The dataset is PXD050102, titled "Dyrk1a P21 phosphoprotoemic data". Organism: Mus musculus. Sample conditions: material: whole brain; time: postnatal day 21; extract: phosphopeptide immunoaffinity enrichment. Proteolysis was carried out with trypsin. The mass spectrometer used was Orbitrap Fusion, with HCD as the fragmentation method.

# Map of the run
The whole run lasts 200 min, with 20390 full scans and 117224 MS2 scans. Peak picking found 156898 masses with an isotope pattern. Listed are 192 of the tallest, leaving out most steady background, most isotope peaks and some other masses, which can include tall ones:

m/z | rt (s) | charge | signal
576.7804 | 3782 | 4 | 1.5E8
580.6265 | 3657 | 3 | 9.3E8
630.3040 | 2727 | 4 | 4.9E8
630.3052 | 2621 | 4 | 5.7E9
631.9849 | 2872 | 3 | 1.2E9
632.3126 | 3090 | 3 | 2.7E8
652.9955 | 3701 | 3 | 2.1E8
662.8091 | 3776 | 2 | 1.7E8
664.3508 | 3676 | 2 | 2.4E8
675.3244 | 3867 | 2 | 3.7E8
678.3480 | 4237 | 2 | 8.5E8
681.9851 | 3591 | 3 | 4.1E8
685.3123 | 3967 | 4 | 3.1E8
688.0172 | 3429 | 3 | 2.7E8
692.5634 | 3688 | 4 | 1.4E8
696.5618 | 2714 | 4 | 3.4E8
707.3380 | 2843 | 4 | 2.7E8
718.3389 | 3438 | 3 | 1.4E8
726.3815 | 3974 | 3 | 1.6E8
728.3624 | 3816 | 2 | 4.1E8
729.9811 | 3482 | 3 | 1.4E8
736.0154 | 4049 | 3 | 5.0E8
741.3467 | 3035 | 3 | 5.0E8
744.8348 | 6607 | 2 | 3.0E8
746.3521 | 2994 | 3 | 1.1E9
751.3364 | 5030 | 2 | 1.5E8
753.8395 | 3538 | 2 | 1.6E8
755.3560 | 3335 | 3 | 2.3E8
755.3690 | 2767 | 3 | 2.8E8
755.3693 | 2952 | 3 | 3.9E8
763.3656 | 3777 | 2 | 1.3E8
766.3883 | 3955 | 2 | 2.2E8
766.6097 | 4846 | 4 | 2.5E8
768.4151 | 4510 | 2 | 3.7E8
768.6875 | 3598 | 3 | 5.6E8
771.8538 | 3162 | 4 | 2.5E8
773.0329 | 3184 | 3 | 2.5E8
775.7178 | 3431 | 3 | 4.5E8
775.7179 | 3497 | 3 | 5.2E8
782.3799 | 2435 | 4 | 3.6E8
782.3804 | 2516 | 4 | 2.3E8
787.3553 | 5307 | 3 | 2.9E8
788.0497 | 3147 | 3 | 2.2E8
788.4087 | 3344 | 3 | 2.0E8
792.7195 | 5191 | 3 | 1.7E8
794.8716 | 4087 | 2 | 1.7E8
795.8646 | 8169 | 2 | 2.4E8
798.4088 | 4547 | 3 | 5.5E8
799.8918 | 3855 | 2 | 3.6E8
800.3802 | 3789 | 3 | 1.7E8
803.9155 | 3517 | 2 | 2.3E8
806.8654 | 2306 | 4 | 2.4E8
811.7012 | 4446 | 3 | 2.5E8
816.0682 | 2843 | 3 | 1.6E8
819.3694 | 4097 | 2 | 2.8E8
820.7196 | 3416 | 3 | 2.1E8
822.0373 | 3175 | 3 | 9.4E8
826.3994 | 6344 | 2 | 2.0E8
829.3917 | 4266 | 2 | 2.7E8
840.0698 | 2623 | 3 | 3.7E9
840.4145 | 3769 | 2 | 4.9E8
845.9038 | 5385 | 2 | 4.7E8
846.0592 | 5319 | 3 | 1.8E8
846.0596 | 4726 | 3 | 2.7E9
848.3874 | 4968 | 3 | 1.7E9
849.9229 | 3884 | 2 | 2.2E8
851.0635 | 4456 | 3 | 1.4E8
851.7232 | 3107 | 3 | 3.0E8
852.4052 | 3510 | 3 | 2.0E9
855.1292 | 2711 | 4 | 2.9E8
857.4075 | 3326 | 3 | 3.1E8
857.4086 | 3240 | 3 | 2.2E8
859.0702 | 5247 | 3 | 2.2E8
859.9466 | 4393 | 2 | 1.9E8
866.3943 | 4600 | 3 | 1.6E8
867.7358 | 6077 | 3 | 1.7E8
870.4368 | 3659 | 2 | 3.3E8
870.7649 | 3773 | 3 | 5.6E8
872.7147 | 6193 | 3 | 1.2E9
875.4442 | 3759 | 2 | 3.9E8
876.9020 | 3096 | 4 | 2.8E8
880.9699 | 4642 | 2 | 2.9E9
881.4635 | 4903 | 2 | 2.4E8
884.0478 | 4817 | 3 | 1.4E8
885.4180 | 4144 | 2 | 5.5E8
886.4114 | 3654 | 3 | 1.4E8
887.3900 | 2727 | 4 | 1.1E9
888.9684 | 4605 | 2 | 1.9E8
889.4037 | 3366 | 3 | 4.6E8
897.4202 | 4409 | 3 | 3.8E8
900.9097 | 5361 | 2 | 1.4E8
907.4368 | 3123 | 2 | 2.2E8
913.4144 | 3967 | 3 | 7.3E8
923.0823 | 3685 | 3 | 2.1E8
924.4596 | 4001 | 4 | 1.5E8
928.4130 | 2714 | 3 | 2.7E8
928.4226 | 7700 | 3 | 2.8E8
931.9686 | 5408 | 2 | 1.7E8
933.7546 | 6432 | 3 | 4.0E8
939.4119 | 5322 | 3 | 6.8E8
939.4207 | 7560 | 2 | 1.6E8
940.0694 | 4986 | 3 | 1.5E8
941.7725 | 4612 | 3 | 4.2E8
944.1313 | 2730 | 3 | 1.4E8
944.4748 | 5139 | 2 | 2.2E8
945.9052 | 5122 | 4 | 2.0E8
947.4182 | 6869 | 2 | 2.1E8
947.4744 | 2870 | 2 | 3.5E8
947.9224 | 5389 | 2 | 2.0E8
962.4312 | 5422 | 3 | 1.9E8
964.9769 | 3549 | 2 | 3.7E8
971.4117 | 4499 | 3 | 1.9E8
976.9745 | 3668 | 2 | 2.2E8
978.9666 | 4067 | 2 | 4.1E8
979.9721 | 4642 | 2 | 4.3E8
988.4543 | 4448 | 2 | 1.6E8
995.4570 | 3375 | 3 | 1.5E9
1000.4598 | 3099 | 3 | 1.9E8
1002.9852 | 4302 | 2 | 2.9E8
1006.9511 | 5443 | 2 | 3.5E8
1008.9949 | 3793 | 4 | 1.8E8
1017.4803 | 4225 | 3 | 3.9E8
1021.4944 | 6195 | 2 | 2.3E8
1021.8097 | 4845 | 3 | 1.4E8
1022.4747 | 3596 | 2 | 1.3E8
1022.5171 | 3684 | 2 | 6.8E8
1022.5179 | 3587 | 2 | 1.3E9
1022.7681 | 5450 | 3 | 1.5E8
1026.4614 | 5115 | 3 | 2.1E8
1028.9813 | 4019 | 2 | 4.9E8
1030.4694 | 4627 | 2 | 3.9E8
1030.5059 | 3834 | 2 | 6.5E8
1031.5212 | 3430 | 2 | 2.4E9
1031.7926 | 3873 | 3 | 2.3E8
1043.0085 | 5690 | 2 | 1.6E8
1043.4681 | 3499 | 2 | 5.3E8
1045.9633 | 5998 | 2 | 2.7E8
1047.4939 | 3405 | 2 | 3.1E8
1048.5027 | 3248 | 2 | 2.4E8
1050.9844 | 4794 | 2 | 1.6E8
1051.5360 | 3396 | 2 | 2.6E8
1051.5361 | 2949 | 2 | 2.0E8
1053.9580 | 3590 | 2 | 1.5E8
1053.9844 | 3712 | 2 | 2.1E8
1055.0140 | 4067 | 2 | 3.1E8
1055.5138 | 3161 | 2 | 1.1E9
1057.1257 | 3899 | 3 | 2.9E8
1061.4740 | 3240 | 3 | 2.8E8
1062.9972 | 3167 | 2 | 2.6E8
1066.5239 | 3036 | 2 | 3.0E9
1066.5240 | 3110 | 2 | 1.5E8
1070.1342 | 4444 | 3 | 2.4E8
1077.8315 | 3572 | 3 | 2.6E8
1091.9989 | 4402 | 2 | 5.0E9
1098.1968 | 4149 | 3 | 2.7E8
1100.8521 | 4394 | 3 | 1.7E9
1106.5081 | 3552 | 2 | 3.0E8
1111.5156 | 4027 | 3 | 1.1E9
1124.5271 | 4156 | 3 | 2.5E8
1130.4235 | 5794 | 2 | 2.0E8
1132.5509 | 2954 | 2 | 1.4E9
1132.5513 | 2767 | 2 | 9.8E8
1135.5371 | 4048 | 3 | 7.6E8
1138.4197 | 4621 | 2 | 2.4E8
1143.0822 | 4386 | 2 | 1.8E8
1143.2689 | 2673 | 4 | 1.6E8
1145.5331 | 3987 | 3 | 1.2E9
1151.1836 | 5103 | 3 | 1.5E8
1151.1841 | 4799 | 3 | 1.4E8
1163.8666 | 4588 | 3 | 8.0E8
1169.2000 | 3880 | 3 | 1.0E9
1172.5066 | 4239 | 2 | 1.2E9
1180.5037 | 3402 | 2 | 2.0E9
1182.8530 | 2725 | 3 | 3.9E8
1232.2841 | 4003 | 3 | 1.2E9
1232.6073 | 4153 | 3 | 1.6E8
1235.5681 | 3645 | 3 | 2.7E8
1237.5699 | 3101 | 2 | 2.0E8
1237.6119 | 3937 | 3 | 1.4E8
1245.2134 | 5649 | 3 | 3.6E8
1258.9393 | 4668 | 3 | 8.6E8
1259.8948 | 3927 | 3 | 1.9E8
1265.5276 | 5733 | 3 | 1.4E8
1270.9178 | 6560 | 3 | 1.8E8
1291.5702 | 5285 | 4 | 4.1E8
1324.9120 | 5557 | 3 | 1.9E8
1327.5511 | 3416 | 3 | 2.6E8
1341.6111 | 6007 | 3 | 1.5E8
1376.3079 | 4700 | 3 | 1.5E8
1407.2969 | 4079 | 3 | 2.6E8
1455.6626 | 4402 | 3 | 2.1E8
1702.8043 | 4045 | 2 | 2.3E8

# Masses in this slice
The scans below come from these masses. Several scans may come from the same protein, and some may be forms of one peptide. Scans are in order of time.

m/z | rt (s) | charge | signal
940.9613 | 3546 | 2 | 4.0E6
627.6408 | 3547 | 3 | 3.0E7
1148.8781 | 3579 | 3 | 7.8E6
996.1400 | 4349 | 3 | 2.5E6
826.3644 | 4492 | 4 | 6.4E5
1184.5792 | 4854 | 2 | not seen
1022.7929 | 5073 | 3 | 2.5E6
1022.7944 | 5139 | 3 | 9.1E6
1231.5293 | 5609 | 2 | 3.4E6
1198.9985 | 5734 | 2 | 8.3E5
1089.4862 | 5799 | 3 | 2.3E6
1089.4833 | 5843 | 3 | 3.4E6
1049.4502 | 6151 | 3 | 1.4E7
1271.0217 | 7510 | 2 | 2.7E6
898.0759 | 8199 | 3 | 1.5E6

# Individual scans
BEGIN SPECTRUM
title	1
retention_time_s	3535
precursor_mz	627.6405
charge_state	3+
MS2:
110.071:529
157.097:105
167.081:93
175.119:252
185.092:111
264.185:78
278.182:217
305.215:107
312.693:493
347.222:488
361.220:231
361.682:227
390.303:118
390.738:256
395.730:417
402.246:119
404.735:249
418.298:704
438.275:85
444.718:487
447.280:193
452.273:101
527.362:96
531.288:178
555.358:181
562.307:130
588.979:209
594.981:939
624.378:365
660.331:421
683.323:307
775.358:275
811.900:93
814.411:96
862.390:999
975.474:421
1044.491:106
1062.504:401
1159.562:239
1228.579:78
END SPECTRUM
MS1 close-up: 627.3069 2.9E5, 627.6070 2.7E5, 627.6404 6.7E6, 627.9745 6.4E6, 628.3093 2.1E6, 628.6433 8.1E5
Candidate sequences:
  (+304.21)-LHS(+79.97)PSLSDEENLR: confident, 99%
Assigned peaks: H immonium at 110.071, int. PS-CO at 157.097, int. PS-H2O at 167.081, y1 at 175.119, int. PS at 185.092, b2^2 at 278.182, intact tag at 305.215, b3-H3PO4^2 at 312.693, b4-H3PO4^2 at 361.220, b3^2 at 361.682, a1 at 390.303, y3 at 402.246, b5-H3PO4^2 at 404.735, b1 at 418.298, b5-H2O^2 at 444.718, a2 at 527.362, y4 at 531.288, b2 at 555.358, b8-H3PO4^2 at 562.307, parent-H3PO4^3 at 594.981, b3-H3PO4 at 624.378, y5 at 660.331, y12-H3PO4^2 at 683.323, y6 at 775.358, y7 at 862.390, y8 at 975.474, y9-H2O at 1044.491, y9 at 1062.504, y10 at 1159.562, y11-H3PO4 at 1228.579

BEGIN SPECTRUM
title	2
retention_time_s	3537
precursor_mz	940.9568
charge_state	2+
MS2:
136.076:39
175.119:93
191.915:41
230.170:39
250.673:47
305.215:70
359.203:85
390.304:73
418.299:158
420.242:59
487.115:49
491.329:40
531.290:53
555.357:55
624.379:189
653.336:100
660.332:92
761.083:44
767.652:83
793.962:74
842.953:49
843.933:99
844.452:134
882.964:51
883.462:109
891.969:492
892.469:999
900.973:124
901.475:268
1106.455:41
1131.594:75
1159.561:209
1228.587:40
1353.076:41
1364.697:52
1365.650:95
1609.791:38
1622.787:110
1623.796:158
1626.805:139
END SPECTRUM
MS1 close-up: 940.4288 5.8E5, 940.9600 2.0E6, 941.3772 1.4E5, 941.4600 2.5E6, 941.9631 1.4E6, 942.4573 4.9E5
The same neutral mass as scan 1, at another charge and at about the same time. Shared peaks include that scan's b1, b2, y1, y4, y5 and y10.
Candidate sequences:
  (+304.21)-LHS(+79.97)PSLSDEENLR: confident, 99%
Assigned peaks: y1 at 175.119, intact tag at 305.215, a1 at 390.304, b1 at 418.299, y4 at 531.290, b2 at 555.357, b3-H3PO4 at 624.379, y5 at 660.332, parent-H3PO4^2 at 891.969, parent-H3PO4^2 isotope at 892.469, y10 at 1159.561, y11-H3PO4 at 1228.587, y12-H3PO4 at 1365.650

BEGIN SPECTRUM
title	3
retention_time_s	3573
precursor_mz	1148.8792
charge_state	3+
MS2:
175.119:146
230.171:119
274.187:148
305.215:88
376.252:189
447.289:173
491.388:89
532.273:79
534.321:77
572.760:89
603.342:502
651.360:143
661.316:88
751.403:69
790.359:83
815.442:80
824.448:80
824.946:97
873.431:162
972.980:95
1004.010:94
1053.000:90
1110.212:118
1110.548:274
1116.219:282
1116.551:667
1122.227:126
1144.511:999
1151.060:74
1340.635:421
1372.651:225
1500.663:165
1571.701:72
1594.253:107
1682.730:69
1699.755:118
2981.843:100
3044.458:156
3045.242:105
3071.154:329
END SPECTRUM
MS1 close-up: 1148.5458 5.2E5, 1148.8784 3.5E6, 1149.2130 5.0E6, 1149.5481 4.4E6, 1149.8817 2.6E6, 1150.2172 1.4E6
Candidate sequences:
  (+304.21)-AASS(+79.97)PAK(+304.21)AEEDQAC(+57.02)PVPQEEEEEVR: confident, 99%
Assigned peaks: y1 at 175.119, y2 at 274.187, intact tag at 305.215, b1 at 376.252, b2 at 447.289, y4 at 532.273, b3 at 534.321, y9^2 at 572.760, b4-H3PO4 at 603.342, b7^2 at 651.360, y5 at 661.316, b9^2 at 751.403, y6 at 790.359, b11-H3PO4^2 at 824.448, b11-H3PO4^2 isotope at 824.946, b11^2 at 873.431, b13^2 at 972.980, b14-H3PO4^2 at 1004.010, b14^2 at 1053.000, parent-H3PO4^3 at 1116.219, parent-H3PO4^3 isotope at 1116.551, y9 at 1144.511, b16^2 at 1151.060, y11 at 1340.635, y21^2 at 1372.651, y12 at 1500.663, y13 at 1571.701, y14-NH3 at 1682.730, y14 at 1699.755

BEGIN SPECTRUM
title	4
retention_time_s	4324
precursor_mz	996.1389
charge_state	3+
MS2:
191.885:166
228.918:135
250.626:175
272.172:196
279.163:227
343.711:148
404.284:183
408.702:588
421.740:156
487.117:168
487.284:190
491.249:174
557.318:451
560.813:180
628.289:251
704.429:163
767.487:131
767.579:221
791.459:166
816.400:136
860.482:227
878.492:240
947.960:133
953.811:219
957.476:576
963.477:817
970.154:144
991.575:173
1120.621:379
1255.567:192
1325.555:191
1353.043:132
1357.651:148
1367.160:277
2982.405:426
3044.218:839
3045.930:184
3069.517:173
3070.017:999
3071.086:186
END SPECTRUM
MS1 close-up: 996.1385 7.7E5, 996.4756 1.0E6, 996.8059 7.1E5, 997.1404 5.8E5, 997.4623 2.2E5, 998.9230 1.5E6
Candidate sequences:
  (+304.21)-VQTASSIEVGVEEPAS(+79.97)SDSGDERPR: possible, 50%
  (+304.21)-VQTASSIEVGVEEPASS(+79.97)DSGDERPR: possible, 40%
Assigned peaks (first sequence): y2 at 272.172, y4^2 at 279.163, b1 at 404.284, y7^2 at 408.702, y4 at 557.318, y12-H3PO4^2 at 628.289, b4 at 704.429, b5 at 791.459, y7 at 816.400, b6-H2O at 860.482, b6 at 878.492, parent-H3PO4^3 at 963.477, b7 at 991.575, b8 at 1120.621, y12-H3PO4 at 1255.567, b24-H3PO4^2 at 1357.651

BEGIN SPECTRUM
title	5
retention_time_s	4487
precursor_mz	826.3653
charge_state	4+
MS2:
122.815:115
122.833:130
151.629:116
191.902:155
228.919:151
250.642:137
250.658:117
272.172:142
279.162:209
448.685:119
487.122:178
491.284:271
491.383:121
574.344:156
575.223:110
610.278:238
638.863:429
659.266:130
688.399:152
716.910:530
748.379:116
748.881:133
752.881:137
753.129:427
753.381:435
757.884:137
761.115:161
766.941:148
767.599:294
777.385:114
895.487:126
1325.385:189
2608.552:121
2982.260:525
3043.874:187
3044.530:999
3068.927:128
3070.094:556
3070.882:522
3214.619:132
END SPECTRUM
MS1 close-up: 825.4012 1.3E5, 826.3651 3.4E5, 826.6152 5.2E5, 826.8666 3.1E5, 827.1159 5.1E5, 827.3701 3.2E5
Candidate sequences:
  (+304.21)-RVQTASSIEVGVEEPAS(+79.97)S(+79.97)DS(+79.97)GDERPR: probable, 85%
Assigned peaks: y2 at 272.172, y4^2 at 279.162, y7^2 at 448.685, b8^2 at 574.344, b9^2 at 638.863, b10^2 at 688.399, b11^2 at 716.910, b14^2 at 895.487

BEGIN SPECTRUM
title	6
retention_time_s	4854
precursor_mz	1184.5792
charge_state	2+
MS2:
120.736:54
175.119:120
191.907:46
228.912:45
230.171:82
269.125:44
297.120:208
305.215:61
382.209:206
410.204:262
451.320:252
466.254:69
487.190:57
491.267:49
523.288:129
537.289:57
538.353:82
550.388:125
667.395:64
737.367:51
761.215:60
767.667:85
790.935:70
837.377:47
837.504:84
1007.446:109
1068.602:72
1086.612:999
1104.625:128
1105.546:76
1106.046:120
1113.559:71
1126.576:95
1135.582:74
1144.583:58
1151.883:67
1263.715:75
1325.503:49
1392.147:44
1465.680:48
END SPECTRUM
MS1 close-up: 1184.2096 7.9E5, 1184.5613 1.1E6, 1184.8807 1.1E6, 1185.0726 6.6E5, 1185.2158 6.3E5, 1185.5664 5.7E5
Candidate sequences:
  (+304.21)-C(+57.02)EENTS(+79.97)PTLDAVESK(+304.21): likely, 80%
  (+304.21)-C(+57.02)EENT(+79.97)SPTLDAVESK(+304.21): unlikely, 10%
Assigned peaks (first sequence): intact tag at 305.215, y1 at 451.320, y2 at 538.353, y3 at 667.395, b4 at 837.377, y5 at 837.504, b6-H3PO4 at 1007.446, parent-H3PO4^2 at 1135.582, y9 at 1263.715

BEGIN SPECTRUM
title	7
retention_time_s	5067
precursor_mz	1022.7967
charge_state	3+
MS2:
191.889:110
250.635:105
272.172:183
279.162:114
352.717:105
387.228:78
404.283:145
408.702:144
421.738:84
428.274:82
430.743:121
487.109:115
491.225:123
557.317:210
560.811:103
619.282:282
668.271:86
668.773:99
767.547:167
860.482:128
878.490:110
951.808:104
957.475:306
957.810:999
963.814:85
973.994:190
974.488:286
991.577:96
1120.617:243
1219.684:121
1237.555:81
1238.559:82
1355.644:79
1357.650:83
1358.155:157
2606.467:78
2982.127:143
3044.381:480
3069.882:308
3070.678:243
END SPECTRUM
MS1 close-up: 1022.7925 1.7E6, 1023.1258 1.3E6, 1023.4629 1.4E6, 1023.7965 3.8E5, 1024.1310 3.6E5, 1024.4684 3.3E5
Candidate sequences:
  (+304.21)-VQTASSIEVGVEEPAS(+79.97)S(+79.97)DSGDERPR: likely, 75%
  (+304.21)-VQTASSIEVGVEEPASS(+79.97)DS(+79.97)GDERPR: unlikely, 5%
  (+304.21)-VQTASSIEVGVEEPAS(+79.97)SDS(+79.97)GDERPR: unlikely, 5%
Assigned peaks (first sequence): y2 at 272.172, y4^2 at 279.162, b1 at 404.283, y7^2 at 408.702, y3 at 428.274, y4 at 557.317, y12-H3PO4^2 at 668.271, y12-H3PO4^2 isotope at 668.773, b6-H2O at 860.482, b6 at 878.490, b7 at 991.577, b8 at 1120.617, b9 at 1219.684

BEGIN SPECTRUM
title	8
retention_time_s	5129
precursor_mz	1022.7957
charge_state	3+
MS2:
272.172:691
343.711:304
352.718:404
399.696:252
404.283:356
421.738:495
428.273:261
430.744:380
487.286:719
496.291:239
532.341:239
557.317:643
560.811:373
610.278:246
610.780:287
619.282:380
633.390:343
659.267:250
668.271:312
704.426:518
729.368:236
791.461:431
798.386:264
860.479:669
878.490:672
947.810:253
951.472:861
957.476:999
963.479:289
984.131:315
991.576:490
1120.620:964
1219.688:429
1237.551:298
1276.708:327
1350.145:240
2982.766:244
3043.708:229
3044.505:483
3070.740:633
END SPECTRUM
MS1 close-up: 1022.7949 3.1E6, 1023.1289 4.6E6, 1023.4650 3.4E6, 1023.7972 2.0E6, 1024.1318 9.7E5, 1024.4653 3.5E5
Candidate sequences:
  (+304.21)-VQTASSIEVGVEEPAS(+79.97)SDS(+79.97)GDERPR: possible, 55%
  (+304.21)-VQTASSIEVGVEEPASS(+79.97)DS(+79.97)GDERPR: possible, 45%
Assigned peaks (first sequence): y2 at 272.172, y7-H3PO4^2 at 399.696, b1 at 404.283, y3 at 428.273, b2 at 532.341, y4 at 557.317, b3 at 633.390, y12-H3PO4^2 at 668.271, b4 at 704.426, y6 at 729.368, b5 at 791.461, y7-H3PO4 at 798.386, b6-H2O at 860.479, b6 at 878.490, b7 at 991.576, b8 at 1120.620, b9 at 1219.688, b10 at 1276.708

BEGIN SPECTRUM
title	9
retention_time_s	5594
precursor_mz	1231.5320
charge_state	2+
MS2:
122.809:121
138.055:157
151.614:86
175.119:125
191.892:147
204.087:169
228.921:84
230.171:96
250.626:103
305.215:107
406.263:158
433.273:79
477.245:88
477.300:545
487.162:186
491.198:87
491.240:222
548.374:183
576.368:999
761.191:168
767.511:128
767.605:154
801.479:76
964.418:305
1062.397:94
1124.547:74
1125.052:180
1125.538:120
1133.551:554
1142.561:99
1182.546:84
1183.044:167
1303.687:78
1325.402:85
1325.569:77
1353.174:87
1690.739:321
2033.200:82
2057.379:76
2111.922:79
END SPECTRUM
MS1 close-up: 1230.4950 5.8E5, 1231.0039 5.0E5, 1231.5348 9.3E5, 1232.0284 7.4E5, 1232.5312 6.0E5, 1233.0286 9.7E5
Candidate sequences:
  (+304.21)-TAVPQLSEGDGYS(+79.97)S(+79.97)ENTSR: unlikely, 30%
  (+304.21)-TAVPQLSEGDGY(+79.97)S(+79.97)SENTSR: unlikely, 15%
  (+304.21)-TAVPQLSEGDGY(+79.97)SS(+79.97)ENTSR: unlikely, 15%
  (+304.21)-TAVPQLS(+79.97)EGDGYSS(+79.97)ENTSR: unlikely, 5%
Assigned peaks (first sequence): y1 at 175.119, intact tag at 305.215, b1 at 406.263, y4 at 477.245, b2 at 477.300, a3 at 548.374, b3 at 576.368, b5 at 801.479, y9-H3PO4 at 1062.397, parent-H3PO4^2 at 1182.546, parent-H3PO4^2 isotope at 1183.044

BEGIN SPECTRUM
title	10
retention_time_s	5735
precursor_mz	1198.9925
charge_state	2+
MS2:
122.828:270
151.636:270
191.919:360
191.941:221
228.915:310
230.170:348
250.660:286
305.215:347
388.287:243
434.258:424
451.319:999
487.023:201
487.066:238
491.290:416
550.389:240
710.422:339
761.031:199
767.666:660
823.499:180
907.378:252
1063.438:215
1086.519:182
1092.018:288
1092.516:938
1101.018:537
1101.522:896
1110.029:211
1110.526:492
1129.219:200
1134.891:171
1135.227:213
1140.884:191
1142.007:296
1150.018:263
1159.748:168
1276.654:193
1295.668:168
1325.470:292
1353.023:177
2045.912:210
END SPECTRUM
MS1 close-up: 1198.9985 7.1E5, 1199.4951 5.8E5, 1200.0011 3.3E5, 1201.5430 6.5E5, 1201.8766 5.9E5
Candidate sequences:
  (+304.21)-EC(+57.02)ES(+79.97)DSS(+79.97)ADELC(+57.02)VK(+304.21): possible, 45%
  (+304.21)-EC(+57.02)ES(+79.97)DS(+79.97)SADELC(+57.02)VK(+304.21): unlikely, 35%
  (+304.21)-EC(+57.02)ESDS(+79.97)S(+79.97)ADELC(+57.02)VK(+304.21): unlikely, 5%
Assigned peaks (first sequence): intact tag at 305.215, b1 at 434.258, y1 at 451.319, y2 at 550.389, y3 at 710.422, y4 at 823.499, b5-H3PO4 at 907.378, parent-H3PO4^2 at 1150.018

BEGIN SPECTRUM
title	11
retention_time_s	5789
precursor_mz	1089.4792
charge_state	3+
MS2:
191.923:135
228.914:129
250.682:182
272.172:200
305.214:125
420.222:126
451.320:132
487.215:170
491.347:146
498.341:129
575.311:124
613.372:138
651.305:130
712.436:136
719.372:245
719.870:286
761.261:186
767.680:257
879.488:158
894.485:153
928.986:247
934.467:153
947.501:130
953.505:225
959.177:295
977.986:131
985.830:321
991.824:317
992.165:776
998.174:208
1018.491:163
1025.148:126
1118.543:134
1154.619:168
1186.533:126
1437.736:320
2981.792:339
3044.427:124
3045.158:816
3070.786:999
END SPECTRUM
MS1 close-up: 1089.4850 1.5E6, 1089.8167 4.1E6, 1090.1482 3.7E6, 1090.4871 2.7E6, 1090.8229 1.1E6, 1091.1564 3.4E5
Candidate sequences:
  (+304.21)-HSTS(+79.97)ATDEGEDGEEPGEGGNDVVDLLPR: unlikely, 30%
  (+304.21)-HS(+79.97)TSATDEGEDGEEPGEGGNDVVDLLPR: unlikely, 25%
  (+304.21)-HSTSAT(+79.97)DEGEDGEEPGEGGNDVVDLLPR: unlikely, 20%
  (+304.21)-HST(+79.97)SATDEGEDGEEPGEGGNDVVDLLPR: unlikely, 10%
Assigned peaks (first sequence): y2 at 272.172, intact tag at 305.214, y4 at 498.341, y5 at 613.372, b10-H3PO4^2 at 651.305, y6 at 712.436, y14^2 at 719.372, y14^2 isotope at 719.870, y11 at 1154.619, y14 at 1437.736

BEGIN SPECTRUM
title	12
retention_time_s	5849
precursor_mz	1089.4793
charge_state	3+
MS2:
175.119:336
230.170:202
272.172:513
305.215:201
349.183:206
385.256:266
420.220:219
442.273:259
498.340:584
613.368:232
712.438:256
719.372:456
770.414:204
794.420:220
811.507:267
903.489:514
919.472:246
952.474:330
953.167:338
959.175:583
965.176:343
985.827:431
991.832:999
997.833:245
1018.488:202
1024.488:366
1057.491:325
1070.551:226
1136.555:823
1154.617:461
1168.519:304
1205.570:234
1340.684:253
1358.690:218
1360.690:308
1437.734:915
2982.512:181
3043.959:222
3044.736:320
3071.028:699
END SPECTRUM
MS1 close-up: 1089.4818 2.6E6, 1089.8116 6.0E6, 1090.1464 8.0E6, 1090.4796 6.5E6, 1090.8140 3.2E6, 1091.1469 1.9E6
Candidate sequences:
  (+304.21)-HSTS(+79.97)ATDEGEDGEEPGEGGNDVVDLLPR: unlikely, 30%
  (+304.21)-HS(+79.97)TSATDEGEDGEEPGEGGNDVVDLLPR: unlikely, 25%
  (+304.21)-HST(+79.97)SATDEGEDGEEPGEGGNDVVDLLPR: unlikely, 15%
  (+304.21)-HSTSAT(+79.97)DEGEDGEEPGEGGNDVVDLLPR: unlikely, 15%
Assigned peaks (first sequence): y1 at 175.119, y2 at 272.172, intact tag at 305.215, y3 at 385.256, b1 at 442.273, y4 at 498.340, y5 at 613.368, y6 at 712.438, y14^2 at 719.372, b5-H3PO4 at 770.414, y7 at 811.507, y11 at 1154.617, y13 at 1340.684, y14 at 1437.734

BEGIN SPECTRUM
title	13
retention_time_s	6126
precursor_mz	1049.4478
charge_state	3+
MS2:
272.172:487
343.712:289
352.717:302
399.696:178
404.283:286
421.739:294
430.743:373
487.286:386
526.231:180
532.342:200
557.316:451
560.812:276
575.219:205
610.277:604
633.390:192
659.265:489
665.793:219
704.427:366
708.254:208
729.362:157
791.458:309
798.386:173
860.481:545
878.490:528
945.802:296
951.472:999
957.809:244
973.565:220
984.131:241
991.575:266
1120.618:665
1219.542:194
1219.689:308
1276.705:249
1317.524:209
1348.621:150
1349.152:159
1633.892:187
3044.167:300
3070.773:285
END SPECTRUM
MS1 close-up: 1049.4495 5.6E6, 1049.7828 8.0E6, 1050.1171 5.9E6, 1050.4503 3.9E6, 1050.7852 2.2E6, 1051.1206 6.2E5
Candidate sequences:
  (+304.21)-VQTASSIEVGVEEPAS(+79.97)S(+79.97)DS(+79.97)GDERPR: probable, 95%
Assigned peaks: y2 at 272.172, y7-H3PO4^2 at 399.696, b1 at 404.283, b2 at 532.342, y4 at 557.316, b3 at 633.390, b4 at 704.427, y12-H3PO4^2 at 708.254, y6 at 729.362, b5 at 791.458, y7-H3PO4 at 798.386, b6-H2O at 860.481, b6 at 878.490, b7-H2O at 973.565, b7 at 991.575, b8 at 1120.618, b9 at 1219.689, b10 at 1276.705

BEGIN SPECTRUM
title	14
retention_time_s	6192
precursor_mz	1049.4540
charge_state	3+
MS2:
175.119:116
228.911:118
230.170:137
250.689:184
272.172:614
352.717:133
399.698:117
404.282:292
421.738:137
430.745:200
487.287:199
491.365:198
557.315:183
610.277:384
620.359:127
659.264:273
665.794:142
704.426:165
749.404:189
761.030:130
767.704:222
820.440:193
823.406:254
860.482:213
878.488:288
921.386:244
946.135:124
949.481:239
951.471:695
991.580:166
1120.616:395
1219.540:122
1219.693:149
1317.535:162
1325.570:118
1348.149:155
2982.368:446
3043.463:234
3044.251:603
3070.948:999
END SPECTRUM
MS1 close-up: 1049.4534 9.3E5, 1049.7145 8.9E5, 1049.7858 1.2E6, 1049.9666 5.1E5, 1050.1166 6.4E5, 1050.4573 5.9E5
Same precursor as scan 13. Recurring here: that scan's b1, b4, b6, b7, b8, b9, y2 and y4.
Candidate sequences:
  (+304.21)-VQTASSIEVGVEEPAS(+79.97)S(+79.97)DS(+79.97)GDERPR: likely, 80%
Assigned peaks: y1 at 175.119, y2 at 272.172, y7-H3PO4^2 at 399.698, b1 at 404.282, y4 at 557.315, b4 at 704.426, b6-H2O at 860.482, b6 at 878.488, b7 at 991.580, b8 at 1120.616, b9 at 1219.693

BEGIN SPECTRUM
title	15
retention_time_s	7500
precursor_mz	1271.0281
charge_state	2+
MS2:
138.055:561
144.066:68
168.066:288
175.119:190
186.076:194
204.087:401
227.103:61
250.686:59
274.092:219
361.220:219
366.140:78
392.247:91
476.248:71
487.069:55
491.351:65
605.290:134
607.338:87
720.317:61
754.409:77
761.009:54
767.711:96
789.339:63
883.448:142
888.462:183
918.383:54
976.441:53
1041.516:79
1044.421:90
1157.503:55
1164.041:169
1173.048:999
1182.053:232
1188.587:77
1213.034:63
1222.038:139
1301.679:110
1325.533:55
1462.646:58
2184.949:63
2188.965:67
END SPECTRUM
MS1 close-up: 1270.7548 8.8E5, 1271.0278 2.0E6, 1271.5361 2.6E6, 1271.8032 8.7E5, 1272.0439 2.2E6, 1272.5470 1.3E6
Candidate sequences:
  (+304.21)-SSQFEGTFLGS(+79.97)ES(+79.97)DEDSVR: confident, 99%
Assigned peaks: y1 at 175.119, y3 at 361.220, b1 at 392.247, y4 at 476.248, y5 at 605.290, b3 at 607.338, y6 at 720.317, b4 at 754.409, y7-H3PO4 at 789.339, b5 at 883.448, y8-H3PO4 at 918.383, b7 at 1041.516, b8 at 1188.587, parent-H3PO4^2 at 1222.038, b9 at 1301.679

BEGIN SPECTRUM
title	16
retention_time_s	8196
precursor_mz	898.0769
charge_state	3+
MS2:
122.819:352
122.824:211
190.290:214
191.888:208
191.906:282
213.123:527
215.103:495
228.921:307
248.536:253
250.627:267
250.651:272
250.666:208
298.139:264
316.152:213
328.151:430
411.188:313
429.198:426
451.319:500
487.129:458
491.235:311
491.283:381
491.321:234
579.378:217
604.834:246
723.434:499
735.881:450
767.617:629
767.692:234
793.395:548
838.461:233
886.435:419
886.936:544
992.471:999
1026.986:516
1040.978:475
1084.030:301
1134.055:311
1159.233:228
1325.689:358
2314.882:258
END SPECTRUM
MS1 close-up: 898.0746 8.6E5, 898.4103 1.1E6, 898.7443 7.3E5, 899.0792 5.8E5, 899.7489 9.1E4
Candidate sequences:
  (+42.01)-AVDTLS(+79.97)PDWDFDRVDDGSQK(+304.21): confident, 99%
Assigned peaks: b2 at 213.123, int. VD at 215.103, int. VDT-H2O at 298.139, int. VDT at 316.152, b3 at 328.151, b4-H2O at 411.188, b4 at 429.198, y1 at 451.319, y2 at 579.378, y8^2 at 604.834, y4 at 723.434, y10^2 at 735.881, y11^2 at 793.395, y5 at 838.461, y12^2 at 886.435, y12^2 isotope at 886.936, y14^2 at 992.471, y15-H3PO4^2 at 1026.986, y17-H3PO4^2 at 1134.055

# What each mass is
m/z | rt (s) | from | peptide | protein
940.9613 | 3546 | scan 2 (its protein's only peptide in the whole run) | (+304.21)-LHS(+79.97)PSLSDEENLR | Pts (rests on one peptide)
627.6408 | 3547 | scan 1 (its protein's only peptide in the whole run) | (+304.21)-LHS(+79.97)PSLSDEENLR | Pts (rests on one peptide)
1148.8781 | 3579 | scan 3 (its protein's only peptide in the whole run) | (+304.21)-AASS(+79.97)PAK(+304.21)AEEDQAC(+57.02)PVPQEEEEEVR | Adipor1 (rests on one peptide)
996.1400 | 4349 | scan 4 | (+304.21)-VQTASSIEVGVEEPAS(+79.97)SDSGDERPR (site uncertain) | Wnk2
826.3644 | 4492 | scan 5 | (+304.21)-RVQTASSIEVGVEEPAS(+79.97)S(+79.97)DS(+79.97)GDERPR | Wnk2
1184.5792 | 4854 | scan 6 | (+304.21)-C(+57.02)EENTS(+79.97)PTLDAVESK(+304.21) (site uncertain) | Setd2
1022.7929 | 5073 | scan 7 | (+304.21)-VQTASSIEVGVEEPAS(+79.97)S(+79.97)DSGDERPR (site uncertain) | Wnk2
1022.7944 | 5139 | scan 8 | (+304.21)-VQTASSIEVGVEEPAS(+79.97)SDS(+79.97)GDERPR (site uncertain) | Wnk2
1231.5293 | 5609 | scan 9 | (+304.21)-TAVPQLSEGDGYS(+79.97)S(+79.97)ENTSR (only a guess) | Setd2, if the peptide is right
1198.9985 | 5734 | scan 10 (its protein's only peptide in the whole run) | (+304.21)-EC(+57.02)ES(+79.97)DSS(+79.97)ADELC(+57.02)VK(+304.21) (site uncertain) | R3hcc1l (rests on one peptide)
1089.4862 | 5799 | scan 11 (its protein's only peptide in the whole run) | (+304.21)-HSTS(+79.97)ATDEGEDGEEPGEGGNDVVDLLPR (site uncertain) | Ckap5 (rests on one peptide)
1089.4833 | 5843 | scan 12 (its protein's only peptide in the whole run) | (+304.21)-HSTS(+79.97)ATDEGEDGEEPGEGGNDVVDLLPR (site uncertain) | Ckap5 (rests on one peptide)
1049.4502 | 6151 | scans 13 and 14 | (+304.21)-VQTASSIEVGVEEPAS(+79.97)S(+79.97)DS(+79.97)GDERPR | Wnk2
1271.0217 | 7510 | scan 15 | (+304.21)-SSQFEGTFLGS(+79.97)ES(+79.97)DEDSVR | Setd2
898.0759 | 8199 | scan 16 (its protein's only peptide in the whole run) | (+42.01)-AVDTLS(+79.97)PDWDFDRVDDGSQK(+304.21) | Washc4 (rests on one peptide)

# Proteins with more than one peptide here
- Scans 4, 5, 7, 8 and 13: 2 peptides of Serine/threonine-protein kinase WNK2 (Wnk2, Q3UH66). These scans cover residues 1735-1760 of its 2149 residues. Scan 14 may belong here too.
- Scans 6 and 15: 2 peptides of Histone-lysine N-methyltransferase SETD2 (Setd2, E9Q5F9). These scans cover residues 312-330 and 885-899 of its 2537 residues. Scan 9 may belong here too.